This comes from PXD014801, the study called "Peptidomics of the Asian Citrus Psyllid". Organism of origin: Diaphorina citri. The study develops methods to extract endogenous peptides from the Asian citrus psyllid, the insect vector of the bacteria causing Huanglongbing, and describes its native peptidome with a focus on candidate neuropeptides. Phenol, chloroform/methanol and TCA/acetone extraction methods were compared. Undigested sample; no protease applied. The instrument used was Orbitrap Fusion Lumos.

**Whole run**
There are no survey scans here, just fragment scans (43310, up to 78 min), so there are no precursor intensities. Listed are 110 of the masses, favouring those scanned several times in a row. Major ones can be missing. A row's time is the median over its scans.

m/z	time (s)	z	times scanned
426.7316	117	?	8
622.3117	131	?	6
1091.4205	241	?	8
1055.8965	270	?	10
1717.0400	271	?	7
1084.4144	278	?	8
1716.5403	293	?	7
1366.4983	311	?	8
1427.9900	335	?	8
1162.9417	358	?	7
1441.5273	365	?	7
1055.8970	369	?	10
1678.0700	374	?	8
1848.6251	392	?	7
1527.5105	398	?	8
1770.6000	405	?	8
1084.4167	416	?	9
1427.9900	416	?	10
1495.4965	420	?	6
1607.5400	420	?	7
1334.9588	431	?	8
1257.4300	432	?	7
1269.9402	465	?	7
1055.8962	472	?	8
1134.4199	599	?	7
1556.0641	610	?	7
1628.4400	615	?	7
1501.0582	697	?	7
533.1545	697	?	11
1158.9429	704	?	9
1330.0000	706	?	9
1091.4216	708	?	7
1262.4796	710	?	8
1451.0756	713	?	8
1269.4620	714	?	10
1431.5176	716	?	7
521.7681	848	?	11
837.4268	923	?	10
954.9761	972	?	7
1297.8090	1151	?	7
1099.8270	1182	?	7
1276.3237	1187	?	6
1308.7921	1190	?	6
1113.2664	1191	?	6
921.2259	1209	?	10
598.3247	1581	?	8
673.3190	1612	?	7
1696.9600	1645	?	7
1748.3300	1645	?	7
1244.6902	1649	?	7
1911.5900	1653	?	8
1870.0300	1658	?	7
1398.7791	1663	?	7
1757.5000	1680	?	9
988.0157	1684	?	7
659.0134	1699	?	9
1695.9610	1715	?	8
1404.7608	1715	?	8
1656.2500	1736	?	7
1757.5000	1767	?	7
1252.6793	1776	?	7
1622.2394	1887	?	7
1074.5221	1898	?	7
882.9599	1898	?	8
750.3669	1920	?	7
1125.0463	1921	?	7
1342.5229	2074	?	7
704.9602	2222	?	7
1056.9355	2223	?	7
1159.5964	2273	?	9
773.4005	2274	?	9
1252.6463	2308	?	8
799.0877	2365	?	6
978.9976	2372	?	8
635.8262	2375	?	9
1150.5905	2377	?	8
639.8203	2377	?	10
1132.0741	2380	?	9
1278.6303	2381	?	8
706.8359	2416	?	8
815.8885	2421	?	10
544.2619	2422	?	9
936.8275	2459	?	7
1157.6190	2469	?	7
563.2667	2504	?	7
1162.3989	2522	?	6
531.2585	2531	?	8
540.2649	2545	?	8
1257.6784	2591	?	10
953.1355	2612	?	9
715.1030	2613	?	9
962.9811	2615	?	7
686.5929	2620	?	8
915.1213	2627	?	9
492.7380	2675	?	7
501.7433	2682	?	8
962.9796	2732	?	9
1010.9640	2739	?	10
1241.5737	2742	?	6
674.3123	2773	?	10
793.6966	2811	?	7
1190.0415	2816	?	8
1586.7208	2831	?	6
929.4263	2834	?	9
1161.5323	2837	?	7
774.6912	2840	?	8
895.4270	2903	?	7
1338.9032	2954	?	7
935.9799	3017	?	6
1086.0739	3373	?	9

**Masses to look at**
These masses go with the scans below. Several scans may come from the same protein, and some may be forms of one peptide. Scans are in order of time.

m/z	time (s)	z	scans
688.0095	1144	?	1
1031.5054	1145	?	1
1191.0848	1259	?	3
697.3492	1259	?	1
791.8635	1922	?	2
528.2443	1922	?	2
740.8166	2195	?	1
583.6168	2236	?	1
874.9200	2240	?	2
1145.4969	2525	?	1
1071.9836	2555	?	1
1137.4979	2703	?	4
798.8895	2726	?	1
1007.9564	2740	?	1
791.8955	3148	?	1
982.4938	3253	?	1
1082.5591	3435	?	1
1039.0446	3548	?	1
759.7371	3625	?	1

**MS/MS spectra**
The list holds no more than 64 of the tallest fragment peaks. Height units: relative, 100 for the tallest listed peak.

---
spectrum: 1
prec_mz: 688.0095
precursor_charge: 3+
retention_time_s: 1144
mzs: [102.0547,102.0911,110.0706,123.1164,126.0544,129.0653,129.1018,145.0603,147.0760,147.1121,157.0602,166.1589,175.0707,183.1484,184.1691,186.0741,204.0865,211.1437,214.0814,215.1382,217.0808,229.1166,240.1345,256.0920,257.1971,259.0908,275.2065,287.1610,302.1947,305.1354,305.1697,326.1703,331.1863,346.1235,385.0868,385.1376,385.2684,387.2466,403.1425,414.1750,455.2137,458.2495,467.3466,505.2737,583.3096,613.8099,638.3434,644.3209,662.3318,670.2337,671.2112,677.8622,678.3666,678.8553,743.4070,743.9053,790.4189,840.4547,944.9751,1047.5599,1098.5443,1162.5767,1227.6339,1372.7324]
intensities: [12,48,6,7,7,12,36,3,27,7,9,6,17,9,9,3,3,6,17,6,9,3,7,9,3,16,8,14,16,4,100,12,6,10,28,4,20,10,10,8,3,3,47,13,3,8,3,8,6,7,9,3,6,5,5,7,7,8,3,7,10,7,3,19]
Identified fragments: 102.0547 [immonium E], 129.1018 [y1-H2O], 147.0760 [a2], 147.1121 [y1], 157.0602 [b2-H2O], 175.0707 [b2], 214.0814 [b3-H2O], 257.1971 [y2-H2O], 275.2065 [y2], 326.1703 [PLD internal], 346.1235 [SEE internal], 403.1425 [GSEE internal], 455.2137 [PLDE internal], 583.3096 [PLDEK internal], 638.3434 [y10++], 644.3209 [y5-H2O], 662.3318 [y5], 677.8622 [y11-H2O++], 743.4070 [y12++], 743.9053 [y12++ 13C], 790.4189 [y6], 1047.5599 [y8], 1162.5767 [y9], 1372.7324 [y11]
Putative peptide: SSGSEEIPLDEKKEEEKK
Chance of being right: 99%

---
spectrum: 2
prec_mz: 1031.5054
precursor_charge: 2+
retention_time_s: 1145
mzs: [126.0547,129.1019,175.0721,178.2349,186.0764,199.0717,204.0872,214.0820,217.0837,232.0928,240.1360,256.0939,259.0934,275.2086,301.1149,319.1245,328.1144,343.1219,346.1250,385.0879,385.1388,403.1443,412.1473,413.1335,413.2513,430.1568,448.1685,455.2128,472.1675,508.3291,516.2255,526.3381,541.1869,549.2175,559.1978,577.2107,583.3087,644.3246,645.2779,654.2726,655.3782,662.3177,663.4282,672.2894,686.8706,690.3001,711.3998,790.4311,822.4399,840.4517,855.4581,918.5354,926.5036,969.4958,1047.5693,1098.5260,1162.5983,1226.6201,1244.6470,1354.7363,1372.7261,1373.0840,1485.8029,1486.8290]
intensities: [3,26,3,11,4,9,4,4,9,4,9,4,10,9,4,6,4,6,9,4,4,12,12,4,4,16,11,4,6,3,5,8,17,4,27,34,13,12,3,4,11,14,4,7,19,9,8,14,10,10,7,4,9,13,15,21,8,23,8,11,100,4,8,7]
The same neutral mass as scan 1, at another charge and at about the same time. Shared peaks include scan 1's b2, y2, y6, y8, y9 and y11.
Identified fragments: 129.1019 [y1-H2O], 175.0721 [b2], 199.0717 [SE-H2O internal], 214.0820 [b3-H2O], 217.0837 [SE internal], 232.0928 [b3], 259.0934 [EE internal], 275.2086 [y2], 301.1149 [b4-H2O], 319.1245 [b4], 328.1144 [SEE-H2O internal], 346.1250 [SEE internal], 403.1443 [GSEE internal], 430.1568 [b5-H2O], 448.1685 [b5], 455.2128 [PLDE internal], 549.2175 [a6], 559.1978 [b6-H2O], 577.2107 [b6], 583.3087 [PLDEK internal], 644.3246 [y5-H2O], 672.2894 [b7-H2O], 686.8706 [y11++], 690.3001 [b7], 711.3998 [PLDEKK internal], 790.4311 [y6], 918.5354 [y7], 1047.5693 [y8], 1162.5983 [y9], 1354.7363 [y11-H2O], 1372.7261 [y11]
Putative peptide: SSGSEEIPLDEKKEEEKK
Chance of being right: 90%

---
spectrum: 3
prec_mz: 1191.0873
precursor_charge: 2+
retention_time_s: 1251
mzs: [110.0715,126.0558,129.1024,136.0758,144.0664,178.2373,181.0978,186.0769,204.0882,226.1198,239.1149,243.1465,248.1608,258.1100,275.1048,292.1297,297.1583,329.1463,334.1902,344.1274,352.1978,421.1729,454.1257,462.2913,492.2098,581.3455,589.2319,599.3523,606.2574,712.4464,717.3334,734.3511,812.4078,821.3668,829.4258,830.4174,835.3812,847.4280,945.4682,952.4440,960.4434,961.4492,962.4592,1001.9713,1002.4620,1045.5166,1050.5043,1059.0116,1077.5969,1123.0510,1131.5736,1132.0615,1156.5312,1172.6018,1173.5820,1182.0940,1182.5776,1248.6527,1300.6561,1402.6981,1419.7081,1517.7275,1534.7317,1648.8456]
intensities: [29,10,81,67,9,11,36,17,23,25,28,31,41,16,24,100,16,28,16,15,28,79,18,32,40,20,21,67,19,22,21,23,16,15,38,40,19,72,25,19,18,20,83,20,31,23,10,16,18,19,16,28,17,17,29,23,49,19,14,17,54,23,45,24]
Identified fragments: 110.0715 [immonium H], 136.0758 [immonium Y], 239.1149 [HT internal], 243.1465 [NK internal], 248.1608 [y2], 258.1100 [QE internal], 275.1048 [b2-NH3], 292.1297 [b2], 329.1463 [QEA internal], 334.1902 [IHT-H2O internal], 352.1978 [IHT internal], 421.1729 [b3], 462.2913 [y4], 492.2098 [b4], 581.3455 [y5-H2O], 589.2319 [b5-NH3], 599.3523 [y5], 606.2574 [b5], 712.4464 [y6], 717.3334 [b6-NH3], 734.3511 [b6], 829.4258 [b7-H2O], 830.4174 [b7-NH3], 835.3812 [b16++], 847.4280 [b7], 945.4682 [y18++], 960.4434 [b18++], 962.4592 [b8], 1001.9713 [b19-H2O++], 1002.4620 [b9-NH3], 1045.5166 [y20++], 1059.0116 [b20-NH3++], 1077.5969 [y10], 1123.0510 [b21-NH3++], 1131.5736 [b21++], 1182.0940 [parent-H2O++], 1182.5776 [parent-NH3++], 1248.6527 [y12], 1402.6981 [y14-NH3], 1419.7081 [y14], 1517.7275 [y15-NH3], 1534.7317 [y15]
Putative peptide: YQEANKLDGNGNGNGHIHTIKT
Chance of being right: 99%

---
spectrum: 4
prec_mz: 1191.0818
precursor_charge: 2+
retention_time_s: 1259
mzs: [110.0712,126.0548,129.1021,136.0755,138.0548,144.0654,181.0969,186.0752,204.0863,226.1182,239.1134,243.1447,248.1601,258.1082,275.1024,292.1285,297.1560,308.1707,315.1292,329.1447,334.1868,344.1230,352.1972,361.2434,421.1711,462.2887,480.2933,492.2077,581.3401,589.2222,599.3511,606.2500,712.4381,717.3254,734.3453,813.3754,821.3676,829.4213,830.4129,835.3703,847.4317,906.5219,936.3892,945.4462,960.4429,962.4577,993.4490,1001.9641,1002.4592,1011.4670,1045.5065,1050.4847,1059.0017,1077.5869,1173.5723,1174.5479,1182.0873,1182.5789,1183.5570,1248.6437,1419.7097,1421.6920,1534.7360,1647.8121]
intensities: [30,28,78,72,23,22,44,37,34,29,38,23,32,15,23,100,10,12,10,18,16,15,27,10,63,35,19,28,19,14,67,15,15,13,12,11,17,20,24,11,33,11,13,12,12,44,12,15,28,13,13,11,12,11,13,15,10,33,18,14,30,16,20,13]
Same precursor as scan 3 and at about the same time. The peaks in common include scan 3's y2, y4, y5, y6, y10, y12, y14 and y15.
Identified fragments: 110.0712 [immonium H], 136.0755 [immonium Y], 239.1134 [HT internal], 243.1447 [NK internal], 248.1601 [y2], 258.1082 [QE internal], 275.1024 [b2-NH3], 292.1285 [b2], 308.1707 [GHI internal], 315.1292 [EAN internal], 329.1447 [QEA internal], 334.1868 [IHT-H2O internal], 352.1972 [IHT internal], 361.2434 [y3], 421.1711 [b3], 462.2887 [y4], 480.2933 [HTIK internal], 492.2077 [b4], 581.3401 [y5-H2O], 589.2222 [b5-NH3], 599.3511 [y5], 606.2500 [b5], 712.4381 [y6], 717.3254 [b6-NH3], 734.3453 [b6], 829.4213 [b7-H2O], 830.4129 [b7-NH3], 835.3703 [b16++], 847.4317 [b7], 906.5219 [y8], 960.4429 [b18++], 962.4577 [b8], 1001.9641 [b19-H2O++], 1002.4592 [b9-NH3], 1059.0017 [b20-NH3++], 1077.5869 [y10], 1182.0873 [parent-H2O++], 1182.5789 [parent-NH3++], 1248.6437 [y12], 1419.7097 [y14], 1534.7360 [y15], 1647.8121 [y16]
Putative peptide: YQEANKLDGNGNGNGHIHTIKT
Chance of being right: 99%

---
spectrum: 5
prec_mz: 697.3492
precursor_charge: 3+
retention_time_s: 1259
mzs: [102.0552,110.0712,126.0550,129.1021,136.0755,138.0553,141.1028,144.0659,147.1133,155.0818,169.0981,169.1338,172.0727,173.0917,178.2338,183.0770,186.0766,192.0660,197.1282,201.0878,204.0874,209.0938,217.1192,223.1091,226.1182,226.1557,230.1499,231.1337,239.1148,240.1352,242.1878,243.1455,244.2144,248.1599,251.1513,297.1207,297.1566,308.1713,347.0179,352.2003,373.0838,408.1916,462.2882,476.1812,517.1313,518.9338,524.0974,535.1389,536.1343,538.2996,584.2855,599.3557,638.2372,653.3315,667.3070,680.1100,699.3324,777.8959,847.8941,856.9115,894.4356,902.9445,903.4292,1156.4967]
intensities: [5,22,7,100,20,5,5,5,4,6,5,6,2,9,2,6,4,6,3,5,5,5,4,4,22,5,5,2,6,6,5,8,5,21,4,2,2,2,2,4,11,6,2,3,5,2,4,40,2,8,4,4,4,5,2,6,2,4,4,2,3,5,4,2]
Compared with scan 4, the neutral mass is about 291.12 Da lighter. Shared peaks include scan 4's y2, y4 and y5. Shifted by that mass: that scan's b4 to 201.0878 (b2 here).
Identified fragments: 102.0552 [a1], 110.0712 [immonium H], 173.0917 [a2], 183.0770 [b2-H2O], 201.0878 [b2], 230.1499 [y2-H2O], 231.1337 [y2-NH3], 248.1599 [y2], 297.1207 [b3-H2O], 462.2882 [y4], 538.2996 [b5-H2O], 599.3557 [y5], 653.3315 [b6-H2O]
Putative peptide: EANKLDGNGNGNGHIHTIKT
Chance of being right: 60%

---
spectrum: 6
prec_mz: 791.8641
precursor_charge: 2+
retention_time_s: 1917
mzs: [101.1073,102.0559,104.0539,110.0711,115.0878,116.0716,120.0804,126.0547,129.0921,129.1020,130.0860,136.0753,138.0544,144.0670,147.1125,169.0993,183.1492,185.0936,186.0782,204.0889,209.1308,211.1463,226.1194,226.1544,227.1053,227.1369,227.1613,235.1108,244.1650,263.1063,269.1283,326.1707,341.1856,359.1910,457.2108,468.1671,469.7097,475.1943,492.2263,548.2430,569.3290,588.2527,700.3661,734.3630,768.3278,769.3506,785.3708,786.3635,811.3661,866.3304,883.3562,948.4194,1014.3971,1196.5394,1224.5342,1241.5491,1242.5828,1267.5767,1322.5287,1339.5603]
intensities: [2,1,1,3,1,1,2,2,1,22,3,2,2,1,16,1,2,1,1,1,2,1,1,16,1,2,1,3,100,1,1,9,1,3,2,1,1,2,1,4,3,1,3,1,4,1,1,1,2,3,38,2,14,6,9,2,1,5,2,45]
Identified fragments: 101.1073 [immonium K], 102.0559 [immonium E], 104.0539 [immonium M], 120.0804 [immonium F], 129.1020 [y1-H2O], 130.0860 [y1-NH3], 136.0753 [immonium Y], 147.1125 [y1], 226.1544 [y2-H2O], 227.1369 [y2-NH3], 244.1650 [y2], 326.1707 [PLD internal], 359.1910 [y3], 457.2108 [DMPL internal], 548.2430 [b4], 569.3290 [y5], 700.3661 [y6], 768.3278 [b6], 866.3304 [b7-NH3], 883.3562 [b7], 1014.3971 [b8], 1196.5394 [a10], 1224.5342 [b10], 1322.5287 [b11-NH3], 1339.5603 [b11]
Putative peptide: DFERGYDMPLDPK
Chance of being right: 99%

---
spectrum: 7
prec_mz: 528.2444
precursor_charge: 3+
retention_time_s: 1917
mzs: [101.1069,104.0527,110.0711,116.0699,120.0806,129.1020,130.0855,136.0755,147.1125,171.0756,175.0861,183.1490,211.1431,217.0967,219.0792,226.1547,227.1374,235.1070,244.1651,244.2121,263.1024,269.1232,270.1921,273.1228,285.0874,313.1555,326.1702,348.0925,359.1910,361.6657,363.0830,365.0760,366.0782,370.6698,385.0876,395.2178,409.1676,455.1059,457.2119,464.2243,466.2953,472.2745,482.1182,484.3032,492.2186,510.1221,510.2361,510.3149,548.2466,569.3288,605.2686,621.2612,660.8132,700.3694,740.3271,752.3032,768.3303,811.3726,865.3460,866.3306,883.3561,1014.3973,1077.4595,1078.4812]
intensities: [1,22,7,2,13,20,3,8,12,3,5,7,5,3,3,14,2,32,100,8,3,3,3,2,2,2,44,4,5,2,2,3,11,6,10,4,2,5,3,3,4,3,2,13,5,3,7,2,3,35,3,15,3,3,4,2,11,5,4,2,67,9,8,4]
Same neutral mass as scan 6, in a different charge state and at about the same time. The peaks in common include scan 6's b6, b7, b8, y1, y2, y3, y5 and y6.
Identified fragments: 101.1069 [immonium K], 104.0527 [immonium M], 120.0806 [immonium F], 129.1020 [y1-H2O], 130.0855 [y1-NH3], 136.0755 [immonium Y], 147.1125 [y1], 183.1490 [PL-CO internal], 211.1431 [PL internal], 226.1547 [y2-H2O], 227.1374 [y2-NH3], 235.1070 [a2], 244.1651 [y2], 263.1024 [b2], 326.1702 [PLD internal], 359.1910 [y3], 457.2119 [DMPL internal], 472.2745 [y4], 492.2186 [RGYD internal], 548.2466 [b4], 569.3288 [y5], 605.2686 [b5], 660.8132 [y11++], 700.3694 [y6], 768.3303 [b6], 865.3460 [b7-H2O], 866.3306 [b7-NH3], 883.3561 [b7], 1014.3973 [b8]
Putative peptide: DFERGYDMPLDPK
Chance of being right: 99%

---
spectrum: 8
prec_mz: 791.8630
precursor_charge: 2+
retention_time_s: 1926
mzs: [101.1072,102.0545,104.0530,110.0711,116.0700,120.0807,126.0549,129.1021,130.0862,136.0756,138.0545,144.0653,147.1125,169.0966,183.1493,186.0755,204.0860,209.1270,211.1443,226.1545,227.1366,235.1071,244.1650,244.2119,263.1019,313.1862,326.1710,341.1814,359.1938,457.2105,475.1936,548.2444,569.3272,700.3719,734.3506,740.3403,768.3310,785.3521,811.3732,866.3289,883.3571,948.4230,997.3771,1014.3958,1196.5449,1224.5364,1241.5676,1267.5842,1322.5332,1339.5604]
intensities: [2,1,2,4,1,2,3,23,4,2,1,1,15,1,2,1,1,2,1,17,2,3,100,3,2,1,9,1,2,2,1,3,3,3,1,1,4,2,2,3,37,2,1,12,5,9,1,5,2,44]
Same neutral mass as scan 7, at another charge and at about the same time. Recurring here: that scan's b6, b7, b8, y1, y2, y3, y5 and y6.
Identified fragments: 101.1072 [immonium K], 102.0545 [immonium E], 104.0530 [immonium M], 120.0807 [immonium F], 129.1021 [y1-H2O], 130.0862 [y1-NH3], 136.0756 [immonium Y], 147.1125 [y1], 183.1493 [PL-CO internal], 211.1443 [PL internal], 226.1545 [y2-H2O], 227.1366 [y2-NH3], 235.1071 [a2], 244.1650 [y2], 263.1019 [b2], 326.1710 [PLD internal], 341.1814 [y3-H2O], 359.1938 [y3], 457.2105 [DMPL internal], 548.2444 [b4], 569.3272 [y5], 700.3719 [y6], 734.3506 [y12++], 740.3403 [a6], 768.3310 [b6], 866.3289 [b7-NH3], 883.3571 [b7], 997.3771 [b8-NH3], 1014.3958 [b8], 1196.5449 [a10], 1224.5364 [b10], 1322.5332 [b11-NH3], 1339.5604 [b11]
Putative peptide: DFERGYDMPLDPK
Chance of being right: 99%

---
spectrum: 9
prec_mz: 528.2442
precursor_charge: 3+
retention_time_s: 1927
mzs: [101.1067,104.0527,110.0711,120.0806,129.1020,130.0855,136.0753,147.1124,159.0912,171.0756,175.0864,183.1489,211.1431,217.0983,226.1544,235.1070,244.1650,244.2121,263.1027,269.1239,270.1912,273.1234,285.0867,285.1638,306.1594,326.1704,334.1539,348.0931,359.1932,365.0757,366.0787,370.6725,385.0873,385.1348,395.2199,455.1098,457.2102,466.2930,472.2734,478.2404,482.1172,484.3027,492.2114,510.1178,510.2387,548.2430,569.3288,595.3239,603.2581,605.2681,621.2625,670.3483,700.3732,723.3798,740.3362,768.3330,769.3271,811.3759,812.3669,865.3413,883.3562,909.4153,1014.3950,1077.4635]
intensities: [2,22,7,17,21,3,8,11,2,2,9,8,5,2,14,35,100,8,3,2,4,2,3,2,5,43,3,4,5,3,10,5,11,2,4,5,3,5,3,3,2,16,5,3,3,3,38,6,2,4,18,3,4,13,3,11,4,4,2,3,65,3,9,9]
Same precursor as scan 7 and at about the same time. Recurring here: scan 7's b7, b8, y1, y2, y3, y4, y5 and y6.
Identified fragments: 101.1067 [immonium K], 104.0527 [immonium M], 120.0806 [immonium F], 129.1020 [y1-H2O], 130.0855 [y1-NH3], 136.0753 [immonium Y], 147.1124 [y1], 183.1489 [PL-CO internal], 211.1431 [PL internal], 226.1544 [y2-H2O], 235.1070 [a2], 244.1650 [y2], 263.1027 [b2], 285.1638 [y5++], 326.1704 [PLD internal], 359.1932 [y3], 457.2102 [DMPL internal], 472.2734 [y4], 548.2430 [b4], 569.3288 [y5], 605.2681 [b5], 700.3732 [y6], 740.3362 [a6], 768.3330 [b6], 865.3413 [b7-H2O], 883.3562 [b7], 1014.3950 [b8]
Putative peptide: DFERGYDMPLDPK
Chance of being right: 99%

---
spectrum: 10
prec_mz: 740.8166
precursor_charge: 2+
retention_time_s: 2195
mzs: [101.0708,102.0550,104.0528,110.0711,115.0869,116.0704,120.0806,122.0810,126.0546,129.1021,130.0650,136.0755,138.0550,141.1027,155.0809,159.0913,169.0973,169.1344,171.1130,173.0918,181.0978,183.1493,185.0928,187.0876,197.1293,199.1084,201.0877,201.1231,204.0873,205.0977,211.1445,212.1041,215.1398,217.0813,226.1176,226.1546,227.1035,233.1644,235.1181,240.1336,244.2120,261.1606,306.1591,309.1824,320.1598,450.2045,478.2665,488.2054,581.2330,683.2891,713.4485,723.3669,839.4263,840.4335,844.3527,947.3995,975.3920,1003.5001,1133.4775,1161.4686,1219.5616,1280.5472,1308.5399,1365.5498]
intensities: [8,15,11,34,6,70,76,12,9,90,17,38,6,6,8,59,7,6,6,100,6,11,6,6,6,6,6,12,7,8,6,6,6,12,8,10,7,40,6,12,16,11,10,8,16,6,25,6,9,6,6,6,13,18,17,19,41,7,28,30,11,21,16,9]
Identified fragments: 102.0550 [immonium E], 104.0528 [immonium M], 116.0704 [y1], 120.0806 [immonium F], 155.0809 [y2-H2O], 159.0913 [immonium W], 173.0918 [y2], 205.0977 [FG internal], 320.1598 [y3], 488.2054 [b9++], 683.2891 [b12++], 844.3527 [b8], 947.3995 [a9], 975.3920 [b9], 1133.4775 [a10], 1161.4686 [b10], 1280.5472 [a11], 1308.5399 [b11], 1365.5498 [b12]
Putative peptide: ADREGSNNMWFGP
Chance of being right: 90%

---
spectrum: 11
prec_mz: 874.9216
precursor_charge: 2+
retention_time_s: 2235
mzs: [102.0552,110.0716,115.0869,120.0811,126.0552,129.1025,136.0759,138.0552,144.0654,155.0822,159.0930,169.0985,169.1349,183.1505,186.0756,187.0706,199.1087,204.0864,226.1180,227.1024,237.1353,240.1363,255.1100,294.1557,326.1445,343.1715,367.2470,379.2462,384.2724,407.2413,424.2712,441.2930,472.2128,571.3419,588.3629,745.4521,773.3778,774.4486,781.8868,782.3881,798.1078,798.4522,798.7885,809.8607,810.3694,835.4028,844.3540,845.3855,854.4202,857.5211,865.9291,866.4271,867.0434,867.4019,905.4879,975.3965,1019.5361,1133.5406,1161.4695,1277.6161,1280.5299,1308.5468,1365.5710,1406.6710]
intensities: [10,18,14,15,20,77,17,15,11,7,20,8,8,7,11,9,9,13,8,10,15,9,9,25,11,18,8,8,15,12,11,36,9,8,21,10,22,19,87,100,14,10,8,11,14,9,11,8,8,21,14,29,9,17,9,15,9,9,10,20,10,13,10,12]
Against scan 10, this peptide measures about 268.21 Da heavier. The peaks in common include scan 10's b8, b9, b10, b11 and b12. Shifted by that mass: scan 10's y1 to 384.2724 (y3 here), y2 to 441.2930 (y4 here), y3 to 588.3629 (y5 here).
Identified fragments: 102.0552 [immonium E], 120.0811 [immonium F], 155.0822 [GP internal], 159.0930 [immonium W], 187.0706 [b2], 326.1445 [b3-NH3], 343.1715 [b3], 367.2470 [y3-NH3], 384.2724 [y3], 424.2712 [y4-NH3], 441.2930 [y4], 472.2128 [b4], 571.3419 [y5-NH3], 588.3629 [y5], 773.3778 [y13-NH3++], 774.4486 [y6], 781.8868 [y13++], 782.3881 [y13++ 13C], 809.8607 [b14++], 810.3694 [b14++ 13C], 844.3540 [b8], 865.9291 [parent-H2O++], 905.4879 [y7], 975.3965 [b9], 1019.5361 [y8], 1161.4695 [b10], 1277.6161 [y11], 1308.5468 [b11], 1365.5710 [b12], 1406.6710 [y12]
Putative peptide: ADREGSNNMWFGPRL-[Amidated]
Chance of being right: 99%

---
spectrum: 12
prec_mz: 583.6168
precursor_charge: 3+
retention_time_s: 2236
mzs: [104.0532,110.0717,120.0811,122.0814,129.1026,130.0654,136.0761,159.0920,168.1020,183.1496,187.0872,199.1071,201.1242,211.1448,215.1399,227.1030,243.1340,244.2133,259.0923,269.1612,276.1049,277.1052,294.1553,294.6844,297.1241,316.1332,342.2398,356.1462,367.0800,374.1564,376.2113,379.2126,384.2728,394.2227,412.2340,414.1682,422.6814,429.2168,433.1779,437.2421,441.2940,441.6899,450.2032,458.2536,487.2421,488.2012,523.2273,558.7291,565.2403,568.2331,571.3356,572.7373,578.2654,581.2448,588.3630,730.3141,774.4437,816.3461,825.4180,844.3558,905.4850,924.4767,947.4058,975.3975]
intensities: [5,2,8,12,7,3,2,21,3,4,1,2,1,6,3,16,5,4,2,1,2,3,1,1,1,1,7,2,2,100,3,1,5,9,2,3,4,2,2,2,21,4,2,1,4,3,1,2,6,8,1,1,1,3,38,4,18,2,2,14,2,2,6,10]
The same neutral mass as scan 11, at another charge and at about the same time. The peaks in common include scan 11's b8, b9, y3, y4, y5, y6 and y7.
Identified fragments: 104.0532 [immonium M], 120.0811 [immonium F], 159.0920 [immonium W], 294.6844 [y5++], 379.2126 [y6-NH3++], 384.2728 [y3], 414.1682 [b8-NH3++], 422.6814 [b8++], 441.2940 [y4], 458.2536 [FGPR internal], 488.2012 [b9++], 571.3356 [y5-NH3], 581.2448 [b10++], 588.3630 [y5], 730.3141 [b7], 774.4437 [y6], 844.3558 [b8], 905.4850 [y7], 947.4058 [a9], 975.3975 [b9]
Putative peptide: ADREGSNNMWFGPRL-[Amidated]
Chance of being right: 90%

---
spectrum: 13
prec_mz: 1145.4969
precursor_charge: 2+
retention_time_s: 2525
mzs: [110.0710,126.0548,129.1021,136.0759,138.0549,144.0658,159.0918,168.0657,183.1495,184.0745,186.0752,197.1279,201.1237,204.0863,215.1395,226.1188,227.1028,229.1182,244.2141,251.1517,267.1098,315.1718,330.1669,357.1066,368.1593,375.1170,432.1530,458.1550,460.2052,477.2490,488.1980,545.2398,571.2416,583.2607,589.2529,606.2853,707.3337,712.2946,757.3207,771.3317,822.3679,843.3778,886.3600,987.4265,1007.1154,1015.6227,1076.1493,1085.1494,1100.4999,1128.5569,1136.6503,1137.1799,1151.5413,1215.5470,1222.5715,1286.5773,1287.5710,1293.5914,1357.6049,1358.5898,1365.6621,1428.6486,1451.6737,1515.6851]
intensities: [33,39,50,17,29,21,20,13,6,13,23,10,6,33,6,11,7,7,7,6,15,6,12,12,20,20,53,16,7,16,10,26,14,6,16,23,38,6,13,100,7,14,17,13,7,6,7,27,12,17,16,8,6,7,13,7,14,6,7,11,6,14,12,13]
Identified fragments: 110.0710 [immonium H], 159.0918 [immonium W], 330.1669 [DLT internal], 357.1066 [b4-H2O], 368.1593 [y3-CH4SO], 375.1170 [b4], 432.1530 [y3], 460.2052 [a5], 477.2490 [PELH internal], 488.1980 [b5], 545.2398 [y4], 571.2416 [b6-H2O], 589.2529 [b6], 757.3207 [b7-H2O], 771.3317 [y6], 822.3679 [y7-CH4SO], 886.3600 [y7], 987.4265 [y8], 1100.4999 [y9], 1215.5470 [y10], 1222.5715 [y11-CH4SO], 1286.5773 [y11], 1357.6049 [y12], 1428.6486 [y13], 1451.6737 [y14-CH4SO], 1515.6851 [y14]
Putative peptide: GSDDLTWSAAADLTDPELHEM[Oxidation]
Chance of being right: 85%
Other contenders: GSDDLTWSAAADLTDPELH[Oxidation]EM - 15%
The peaks do not settle the modification site.

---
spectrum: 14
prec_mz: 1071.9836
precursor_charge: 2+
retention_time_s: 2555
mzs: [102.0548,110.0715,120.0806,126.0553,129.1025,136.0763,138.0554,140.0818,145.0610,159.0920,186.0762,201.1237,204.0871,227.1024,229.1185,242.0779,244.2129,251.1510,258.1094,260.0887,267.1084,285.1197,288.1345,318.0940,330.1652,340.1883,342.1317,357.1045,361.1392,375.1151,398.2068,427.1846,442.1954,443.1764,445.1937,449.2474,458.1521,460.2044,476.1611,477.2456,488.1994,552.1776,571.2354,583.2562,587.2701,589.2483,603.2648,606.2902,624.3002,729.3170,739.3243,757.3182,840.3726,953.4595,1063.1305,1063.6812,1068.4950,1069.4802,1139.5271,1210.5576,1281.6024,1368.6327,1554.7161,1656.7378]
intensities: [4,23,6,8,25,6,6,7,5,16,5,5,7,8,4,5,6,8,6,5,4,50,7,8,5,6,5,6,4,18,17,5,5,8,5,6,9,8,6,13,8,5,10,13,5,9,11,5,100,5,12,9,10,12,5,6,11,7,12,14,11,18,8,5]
Relative to scan 13, this peptide measures about 147.03 Da lighter. Shared peaks include scan 13's b4, b5 and b6. Moved by the same mass: that scan's y3 to 285.1197 (y2 here), y4 to 398.2068 (y3 here), y6 to 624.3002 (y5 here), y7 to 739.3243 (y6 here), y9 to 953.4595 (y8 here).
Identified fragments: 102.0548 [immonium E], 110.0715 [immonium H], 145.0610 [b2], 159.0920 [immonium W], 201.1237 [DL-CO internal], 227.1024 [PE internal], 229.1185 [DL internal], 242.0779 [b3-H2O], 251.1510 [LH internal], 258.1094 [AAD internal], 260.0887 [b3], 267.1084 [y2-H2O], 285.1197 [y2], 288.1345 [TW internal], 318.0940 [SDD internal], 330.1652 [DLT internal], 340.1883 [PEL internal], 342.1317 [DPE internal], 357.1045 [b4-H2O], 375.1151 [b4], 398.2068 [y3], 443.1764 [TDPE internal], 445.1937 [DDLT internal], 460.2044 [a5], 477.2456 [PELH internal], 488.1994 [b5], 571.2354 [b6-H2O], 589.2483 [b6], 606.2902 [y5-H2O], 624.3002 [y5], 739.3243 [y6], 757.3182 [b7-H2O], 840.3726 [y7], 953.4595 [y8], 1068.4950 [y9], 1139.5271 [y10], 1210.5576 [y11], 1281.6024 [y12], 1368.6327 [y13], 1554.7161 [y14]
Putative peptide: GSDDLTWSAAADLTDPELHE
Chance of being right: 99%

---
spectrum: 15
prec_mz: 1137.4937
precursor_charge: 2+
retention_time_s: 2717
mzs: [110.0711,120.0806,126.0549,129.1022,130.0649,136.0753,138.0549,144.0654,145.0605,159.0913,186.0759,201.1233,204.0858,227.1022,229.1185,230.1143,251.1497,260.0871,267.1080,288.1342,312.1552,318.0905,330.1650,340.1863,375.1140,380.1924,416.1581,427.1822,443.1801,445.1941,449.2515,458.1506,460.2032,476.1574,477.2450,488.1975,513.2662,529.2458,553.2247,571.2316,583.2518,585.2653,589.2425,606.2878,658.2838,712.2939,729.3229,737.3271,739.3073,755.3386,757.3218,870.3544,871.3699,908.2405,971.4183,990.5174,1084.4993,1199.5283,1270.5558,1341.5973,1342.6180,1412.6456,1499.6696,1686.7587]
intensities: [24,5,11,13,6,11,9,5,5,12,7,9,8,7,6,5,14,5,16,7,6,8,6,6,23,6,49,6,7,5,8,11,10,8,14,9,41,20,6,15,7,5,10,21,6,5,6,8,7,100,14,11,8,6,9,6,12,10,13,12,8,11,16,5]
Against scan 13, the neutral mass is about 16.01 Da lighter. Recurring here: scan 13's b4, b5 and b6. Moved by the same mass: scan 13's y4 to 529.2458, y6 to 755.3386, y7 to 870.3544, y8 to 971.4183, y9 to 1084.4993.
Identified fragments: 110.0711 [immonium H], 145.0605 [b2], 159.0913 [immonium W], 201.1233 [DL-CO internal], 227.1022 [PE internal], 229.1185 [DL internal], 230.1143 [SAA internal], 251.1497 [LH internal], 260.0871 [b3], 267.1080 [HE internal], 288.1342 [TW internal], 312.1552 [DLT-H2O internal], 318.0905 [SDD internal], 330.1650 [DLT internal], 340.1863 [PEL internal], 375.1140 [b4], 380.1924 [ELH internal], 416.1581 [y3], 443.1801 [TDPE internal], 445.1941 [DDLT internal], 460.2032 [a5], 477.2450 [PELH internal], 488.1975 [b5], 529.2458 [y4], 571.2316 [b6-H2O], 589.2425 [b6], 606.2878 [PELHE internal], 658.2838 [y5], 737.3271 [y6-H2O], 755.3386 [y6], 757.3218 [b7-H2O], 870.3544 [y7], 971.4183 [y8], 1084.4993 [y9], 1199.5283 [y10], 1270.5558 [y11], 1341.5973 [y12], 1412.6456 [y13], 1499.6696 [y14]
Putative peptide: GSDDLTWSAAADLTDPELHEM
Chance of being right: 99%

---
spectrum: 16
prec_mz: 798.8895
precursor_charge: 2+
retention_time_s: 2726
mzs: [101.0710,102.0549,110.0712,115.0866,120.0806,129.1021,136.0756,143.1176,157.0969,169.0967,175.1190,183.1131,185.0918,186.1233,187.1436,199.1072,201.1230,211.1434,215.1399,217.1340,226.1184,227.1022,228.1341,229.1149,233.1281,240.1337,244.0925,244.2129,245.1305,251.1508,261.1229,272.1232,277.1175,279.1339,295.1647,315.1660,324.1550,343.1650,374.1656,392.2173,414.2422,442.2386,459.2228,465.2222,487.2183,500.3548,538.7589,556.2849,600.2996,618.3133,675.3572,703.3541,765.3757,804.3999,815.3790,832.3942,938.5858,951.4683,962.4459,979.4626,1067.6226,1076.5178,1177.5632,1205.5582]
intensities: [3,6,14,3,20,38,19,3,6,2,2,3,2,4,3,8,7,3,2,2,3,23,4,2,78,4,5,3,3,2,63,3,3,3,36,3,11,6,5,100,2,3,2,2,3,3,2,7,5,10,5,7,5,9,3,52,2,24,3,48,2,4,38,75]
Identified fragments: 102.0549 [immonium E], 120.0806 [immonium F], 136.0756 [immonium Y], 199.1072 [PE-CO internal], 217.1340 [FP-CO internal], 227.1022 [PE internal], 233.1281 [PY-CO internal], 245.1305 [FP internal], 261.1229 [PY internal], 277.1175 [FE internal], 295.1647 [y2], 324.1550 [PEP internal], 392.2173 [y3], 414.2422 [a4], 442.2386 [b4], 487.2183 [PEPY internal], 538.7589 [b9++], 556.2849 [b5], 600.2996 [y5-H2O], 618.3133 [y5], 675.3572 [a6], 703.3541 [b6], 765.3757 [y6], 804.3999 [a7], 832.3942 [b7], 951.4683 [a8], 962.4459 [b8-NH3], 979.4626 [b8], 1076.5178 [b9], 1177.5632 [a10], 1205.5582 [b10]
Putative peptide: GREVNFEFPEPYL
Chance of being right: 99%

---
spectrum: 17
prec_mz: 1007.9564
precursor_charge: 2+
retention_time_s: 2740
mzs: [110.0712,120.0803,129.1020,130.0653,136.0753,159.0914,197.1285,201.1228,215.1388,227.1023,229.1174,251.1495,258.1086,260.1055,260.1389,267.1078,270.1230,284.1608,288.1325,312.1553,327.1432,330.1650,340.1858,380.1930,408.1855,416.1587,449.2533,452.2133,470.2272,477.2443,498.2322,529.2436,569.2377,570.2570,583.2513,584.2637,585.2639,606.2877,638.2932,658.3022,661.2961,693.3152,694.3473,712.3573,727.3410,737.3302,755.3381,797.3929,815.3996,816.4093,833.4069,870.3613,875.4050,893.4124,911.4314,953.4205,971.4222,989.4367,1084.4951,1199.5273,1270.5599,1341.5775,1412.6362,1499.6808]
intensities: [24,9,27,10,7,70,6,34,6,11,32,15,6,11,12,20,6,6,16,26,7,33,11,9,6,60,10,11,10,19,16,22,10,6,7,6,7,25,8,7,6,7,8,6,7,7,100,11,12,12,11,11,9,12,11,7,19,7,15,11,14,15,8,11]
Against scan 15, this peptide measures about 259.07 Da lighter. The peaks in common include that scan's y6, y7, y8, y9, y10, y11, y13 and y14. Moved by the same mass: that scan's b5 to 229.1174 (b2 here), b6 to 330.1650 (b3 here).
Identified fragments: 110.0712 [immonium H], 159.0914 [immonium W], 197.1285 [LT-H2O internal], 201.1228 [a2], 215.1388 [LT internal], 227.1023 [PE internal], 229.1174 [b2], 251.1495 [LH internal], 258.1086 [AAD internal], 260.1389 [TW-CO internal], 267.1078 [HE internal], 270.1230 [TW-H2O internal], 288.1325 [TW internal], 312.1553 [b3-H2O], 330.1650 [b3], 340.1858 [PEL internal], 380.1930 [ELH internal], 416.1587 [y3], 477.2443 [PELH internal], 498.2322 [b4-H2O], 529.2436 [y4], 585.2639 [b5-H2O], 606.2877 [PELHE internal], 727.3410 [b7-H2O], 737.3302 [y6-H2O], 755.3381 [y6], 870.3613 [y7], 971.4222 [y8], 1084.4951 [y9], 1199.5273 [y10], 1270.5599 [y11], 1412.6362 [y13], 1499.6808 [y14]
Putative peptide: DLTWSAAADLTDPELHEM
Chance of being right: 99%

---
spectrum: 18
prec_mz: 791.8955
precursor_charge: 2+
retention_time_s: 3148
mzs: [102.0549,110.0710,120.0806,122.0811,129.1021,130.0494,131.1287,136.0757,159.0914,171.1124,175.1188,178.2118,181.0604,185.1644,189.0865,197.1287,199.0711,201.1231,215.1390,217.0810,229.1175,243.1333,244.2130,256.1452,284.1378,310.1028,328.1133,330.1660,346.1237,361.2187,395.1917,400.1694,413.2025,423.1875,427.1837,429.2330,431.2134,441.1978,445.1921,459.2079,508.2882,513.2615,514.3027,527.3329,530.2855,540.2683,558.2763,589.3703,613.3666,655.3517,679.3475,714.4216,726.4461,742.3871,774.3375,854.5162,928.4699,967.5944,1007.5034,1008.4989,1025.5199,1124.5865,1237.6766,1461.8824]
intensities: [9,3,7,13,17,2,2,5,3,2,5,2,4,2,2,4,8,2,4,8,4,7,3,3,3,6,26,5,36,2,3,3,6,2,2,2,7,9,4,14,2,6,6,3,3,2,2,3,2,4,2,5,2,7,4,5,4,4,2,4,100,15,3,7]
Identified fragments: 102.0549 [a1], 120.0806 [immonium F], 159.0914 [immonium W], 175.1188 [y1], 189.0865 [a2], 197.1287 [VP internal], 199.0711 [b2-H2O], 215.1390 [EI-CO internal], 217.0810 [b2], 243.1333 [EI internal], 256.1452 [PW-CO internal], 284.1378 [PW internal], 328.1133 [b3-H2O], 330.1660 [SEI internal], 346.1237 [b3], 361.2187 [y3], 429.2330 [SEIV internal], 431.2134 [a4], 441.1978 [b4-H2O], 459.2079 [b4], 508.2882 [y4], 513.2615 [y8++], 540.2683 [b5-H2O], 558.2763 [b5], 655.3517 [y5], 742.3871 [y6], 928.4699 [y7], 1007.5034 [y8-H2O], 1008.4989 [y8-NH3], 1025.5199 [y8], 1124.5865 [y9], 1237.6766 [y10]
Putative peptide: ESEIVPWSFFSVR
Chance of being right: 99%

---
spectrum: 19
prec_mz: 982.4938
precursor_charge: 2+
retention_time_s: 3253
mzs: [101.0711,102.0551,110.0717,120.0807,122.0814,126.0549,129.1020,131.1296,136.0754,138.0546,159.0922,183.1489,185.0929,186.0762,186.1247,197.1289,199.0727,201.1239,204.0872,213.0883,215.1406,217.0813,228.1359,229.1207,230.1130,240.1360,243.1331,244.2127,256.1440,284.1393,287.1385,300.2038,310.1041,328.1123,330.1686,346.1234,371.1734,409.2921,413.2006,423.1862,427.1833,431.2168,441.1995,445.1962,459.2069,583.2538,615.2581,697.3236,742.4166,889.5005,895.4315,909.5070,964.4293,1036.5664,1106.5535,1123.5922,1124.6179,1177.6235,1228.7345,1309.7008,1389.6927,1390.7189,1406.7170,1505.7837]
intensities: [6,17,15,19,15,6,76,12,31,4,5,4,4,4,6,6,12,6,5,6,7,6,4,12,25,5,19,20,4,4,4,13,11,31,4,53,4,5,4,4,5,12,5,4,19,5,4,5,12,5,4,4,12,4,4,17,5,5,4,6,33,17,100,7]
Compared with scan 18, this peptide measures about 381.20 Da heavier. Recurring here: scan 18's b2, b3 and b4. Moved by the same mass: scan 18's y3 to 742.4166 (y7 here), y6 to 1123.5922 (y10 here), y8 to 1406.7170 (y12 here), y9 to 1505.7837 (y13 here).
Identified fragments: 102.0551 [a1], 120.0807 [immonium F], 159.0922 [immonium W], 197.1289 [VP internal], 199.0727 [b2-H2O], 213.0883 [y2-NH3], 215.1406 [EI-CO internal], 217.0813 [b2], 230.1130 [y2], 243.1331 [EI internal], 256.1440 [PW-CO internal], 284.1393 [PW internal], 328.1123 [b3-H2O], 346.1234 [b3], 371.1734 [PWS internal], 441.1995 [b4-H2O], 459.2069 [b4], 742.4166 [y7], 1106.5535 [y10-NH3], 1123.5922 [y10], 1389.6927 [y12-NH3], 1406.7170 [y12], 1505.7837 [y13]
Putative peptide: ESEIVPWSFFSVRGLPN
Chance of being right: 99%

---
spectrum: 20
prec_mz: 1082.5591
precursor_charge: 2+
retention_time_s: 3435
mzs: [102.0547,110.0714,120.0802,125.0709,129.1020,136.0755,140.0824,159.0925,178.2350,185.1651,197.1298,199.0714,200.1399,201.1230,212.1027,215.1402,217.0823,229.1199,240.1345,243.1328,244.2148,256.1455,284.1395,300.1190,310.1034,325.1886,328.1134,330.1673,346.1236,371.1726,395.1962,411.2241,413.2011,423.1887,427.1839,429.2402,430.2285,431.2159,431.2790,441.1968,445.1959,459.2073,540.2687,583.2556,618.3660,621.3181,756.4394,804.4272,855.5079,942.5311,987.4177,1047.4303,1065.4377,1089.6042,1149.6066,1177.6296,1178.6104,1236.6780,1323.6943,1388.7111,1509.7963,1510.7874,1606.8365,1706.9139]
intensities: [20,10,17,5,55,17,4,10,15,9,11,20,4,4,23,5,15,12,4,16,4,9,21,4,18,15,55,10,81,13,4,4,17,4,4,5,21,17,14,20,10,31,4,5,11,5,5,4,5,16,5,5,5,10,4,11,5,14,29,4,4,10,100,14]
Relative to scan 19, the neutral mass is about 200.13 Da heavier. Recurring here: scan 19's b2, b3 and b4. Shifted by that mass: that scan's y7 to 942.5311 (y9 here), y10 to 1323.6943 (y12 here), y12 to 1606.8365 (y14 here).
Identified fragments: 102.0547 [a1], 120.0802 [immonium F], 159.0925 [immonium W], 197.1298 [VP internal], 199.0714 [b2-H2O], 201.1230 [y2-H2O], 212.1027 [PN internal], 215.1402 [EI-CO internal], 217.0823 [b2], 243.1328 [EI internal], 256.1455 [PW-CO internal], 284.1395 [PW internal], 325.1886 [LPN internal], 328.1134 [b3-H2O], 330.1673 [SEI internal], 346.1236 [b3], 371.1726 [PWS internal], 413.2011 [y4-NH3], 430.2285 [y4], 431.2159 [a4], 441.1968 [b4-H2O], 459.2073 [b4], 540.2687 [b5-H2O], 756.4394 [y7], 855.5079 [y8], 942.5311 [y9], 1089.6042 [y10], 1236.6780 [y11], 1323.6943 [y12], 1509.7963 [y13], 1606.8365 [y14]
Putative peptide: ESEIVPWSFFSVRGLPNLS
Chance of being right: 99%

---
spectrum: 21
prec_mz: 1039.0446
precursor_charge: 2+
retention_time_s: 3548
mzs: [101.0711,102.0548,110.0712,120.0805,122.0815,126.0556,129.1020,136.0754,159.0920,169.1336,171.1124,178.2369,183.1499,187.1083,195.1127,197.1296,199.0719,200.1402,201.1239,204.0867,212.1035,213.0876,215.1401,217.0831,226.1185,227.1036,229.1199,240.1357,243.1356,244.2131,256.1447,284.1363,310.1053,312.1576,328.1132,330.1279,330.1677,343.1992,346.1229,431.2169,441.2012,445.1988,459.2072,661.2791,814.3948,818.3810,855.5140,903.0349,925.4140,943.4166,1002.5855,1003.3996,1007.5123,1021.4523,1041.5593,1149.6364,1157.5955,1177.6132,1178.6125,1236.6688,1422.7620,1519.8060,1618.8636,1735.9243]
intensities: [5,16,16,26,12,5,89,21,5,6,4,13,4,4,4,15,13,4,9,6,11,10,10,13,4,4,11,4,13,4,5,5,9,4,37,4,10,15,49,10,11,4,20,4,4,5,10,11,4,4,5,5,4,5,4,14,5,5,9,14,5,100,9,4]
Compared with scan 20, this peptide measures about 87.03 Da lighter. The peaks in common include scan 20's b2, b3 and b4. Shifted by that mass: that scan's y4 to 343.1992 (y3 here), y9 to 855.5140 (y8 here), y10 to 1002.5855 (y9 here), y11 to 1149.6364 (y10 here), y12 to 1236.6688 (y11 here).
Identified fragments: 102.0548 [a1], 120.0805 [immonium F], 159.0920 [immonium W], 169.1336 [VP-CO internal], 171.1124 [GL internal], 187.1083 [SV internal], 197.1296 [VP internal], 199.0719 [b2-H2O], 212.1035 [PN internal], 215.1401 [EI-CO internal], 217.0831 [b2], 229.1199 [y2-NH3], 243.1356 [EI internal], 312.1576 [SEI-H2O internal], 328.1132 [b3-H2O], 330.1677 [SEI internal], 343.1992 [y3], 346.1229 [b3], 431.2169 [a4], 441.2012 [b4-H2O], 459.2072 [b4], 855.5140 [y8], 1002.5855 [y9], 1149.6364 [y10], 1236.6688 [y11], 1422.7620 [y12], 1519.8060 [y13], 1618.8636 [y14]
Putative peptide: ESEIVPWSFFSVRGLPNL
Chance of being right: 99%

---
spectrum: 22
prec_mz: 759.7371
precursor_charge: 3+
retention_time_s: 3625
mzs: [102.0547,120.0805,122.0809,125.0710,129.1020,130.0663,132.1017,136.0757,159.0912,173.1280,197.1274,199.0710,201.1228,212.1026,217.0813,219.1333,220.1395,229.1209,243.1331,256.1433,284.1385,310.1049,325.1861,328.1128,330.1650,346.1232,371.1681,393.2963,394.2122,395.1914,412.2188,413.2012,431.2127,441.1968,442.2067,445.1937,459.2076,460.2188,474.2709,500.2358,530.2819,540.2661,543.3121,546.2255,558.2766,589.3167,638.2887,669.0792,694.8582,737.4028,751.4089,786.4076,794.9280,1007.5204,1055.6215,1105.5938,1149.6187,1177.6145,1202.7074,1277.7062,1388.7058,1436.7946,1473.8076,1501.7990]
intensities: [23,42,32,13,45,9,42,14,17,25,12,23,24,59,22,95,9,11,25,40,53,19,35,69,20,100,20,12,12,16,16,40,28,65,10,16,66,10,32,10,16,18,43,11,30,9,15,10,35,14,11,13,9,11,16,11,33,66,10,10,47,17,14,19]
Relative to scan 20, the neutral mass is about 113.09 Da heavier. The peaks in common include scan 20's b2, b3 and b4. Moved by the same mass: scan 20's y4 to 543.3121 (y5 here), y9 to 1055.6215 (y10 here), y12 to 1436.7946 (y13 here).
Identified fragments: 102.0547 [a1], 120.0805 [immonium F], 132.1017 [y1], 159.0912 [immonium W], 197.1274 [VP internal], 199.0710 [b2-H2O], 201.1228 [y2-H2O], 212.1026 [PN internal], 217.0813 [b2], 219.1333 [y2], 243.1331 [EI internal], 256.1433 [PW-CO internal], 284.1385 [PW internal], 325.1861 [LPN internal], 328.1128 [b3-H2O], 330.1650 [SEI internal], 346.1232 [b3], 371.1681 [PWS internal], 412.2188 [PNLS internal], 431.2127 [a4], 441.1968 [b4-H2O], 459.2076 [b4], 530.2819 [a5], 540.2661 [b5-H2O], 543.3121 [y5], 558.2766 [b5], 1055.6215 [y10], 1436.7946 [y13]
Putative peptide: ESEIVPWSFFSVRGLPNLSL
Chance of being right: 99%

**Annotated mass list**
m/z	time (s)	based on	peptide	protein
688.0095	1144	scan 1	SSGSEEIPLDEKKEEEKK	NADH dehydrogenase [ubiquinone] iron-sulfur protein 3, mitochondrial (A0A1S3D7M0)
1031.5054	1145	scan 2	SSGSEEIPLDEKKEEEKK	NADH dehydrogenase [ubiquinone] iron-sulfur protein 3, mitochondrial (A0A1S3D7M0)
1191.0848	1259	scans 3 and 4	YQEANKLDGNGNGNGHIHTIKT	Neuropeptide CAP2b (A0A2U9PFP8)
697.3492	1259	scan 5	EANKLDGNGNGNGHIHTIKT (uncertain)	Neuropeptide CAP2b (A0A2U9PFP8), if the peptide is right
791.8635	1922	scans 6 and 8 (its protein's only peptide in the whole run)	DFERGYDMPLDPK	Cardioactive peptide (A0A1S3DKB5) (rests on one peptide)
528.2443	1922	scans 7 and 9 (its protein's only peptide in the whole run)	DFERGYDMPLDPK	Cardioactive peptide (A0A1S3DKB5) (rests on one peptide)
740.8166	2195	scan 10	ADREGSNNMWFGP	Neuropeptide CAP2b (A0A2U9PFP8)
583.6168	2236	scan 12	ADREGSNNMWFGPRL-[Amidated]	Neuropeptide CAP2b (A0A2U9PFP8)
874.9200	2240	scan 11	ADREGSNNMWFGPRL-[Amidated]	Neuropeptide CAP2b (A0A2U9PFP8)
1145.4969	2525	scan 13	GSDDLTWSAAADLTDPELHEM[Oxidation] (site uncertain)	Neuropeptide CAP2b (A0A2U9PFP8)
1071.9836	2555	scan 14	GSDDLTWSAAADLTDPELHE	Neuropeptide CAP2b (A0A2U9PFP8)
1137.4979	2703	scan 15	GSDDLTWSAAADLTDPELHEM	Neuropeptide CAP2b (A0A2U9PFP8)
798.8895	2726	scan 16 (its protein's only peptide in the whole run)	GREVNFEFPEPYL	40S ribosomal protein S7 (Q0PXV1) (rests on one peptide)
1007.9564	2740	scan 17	DLTWSAAADLTDPELHEM	Neuropeptide CAP2b (A0A2U9PFP8)
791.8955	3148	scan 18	ESEIVPWSFFSVR	Neuropeptide CAP2b (A0A2U9PFP8)
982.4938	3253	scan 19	ESEIVPWSFFSVRGLPN	Neuropeptide CAP2b (A0A2U9PFP8)
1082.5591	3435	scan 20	ESEIVPWSFFSVRGLPNLS	Neuropeptide CAP2b (A0A2U9PFP8)
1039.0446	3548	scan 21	ESEIVPWSFFSVRGLPNL	Neuropeptide CAP2b (A0A2U9PFP8)
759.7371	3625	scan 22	ESEIVPWSFFSVRGLPNLSL	Neuropeptide CAP2b (A0A2U9PFP8)

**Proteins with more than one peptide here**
- Scans 3, 4, 10, 11, 12, 13, 14, 15, 17, 18, 19, 20, 21 and 22: 11 peptides of Neuropeptide CAP2b (A0A2U9PFP8). These scans cover residues 30-51, 68-88, 106-120 and 130-149 of its 189 residues. Scan 5 may belong here too.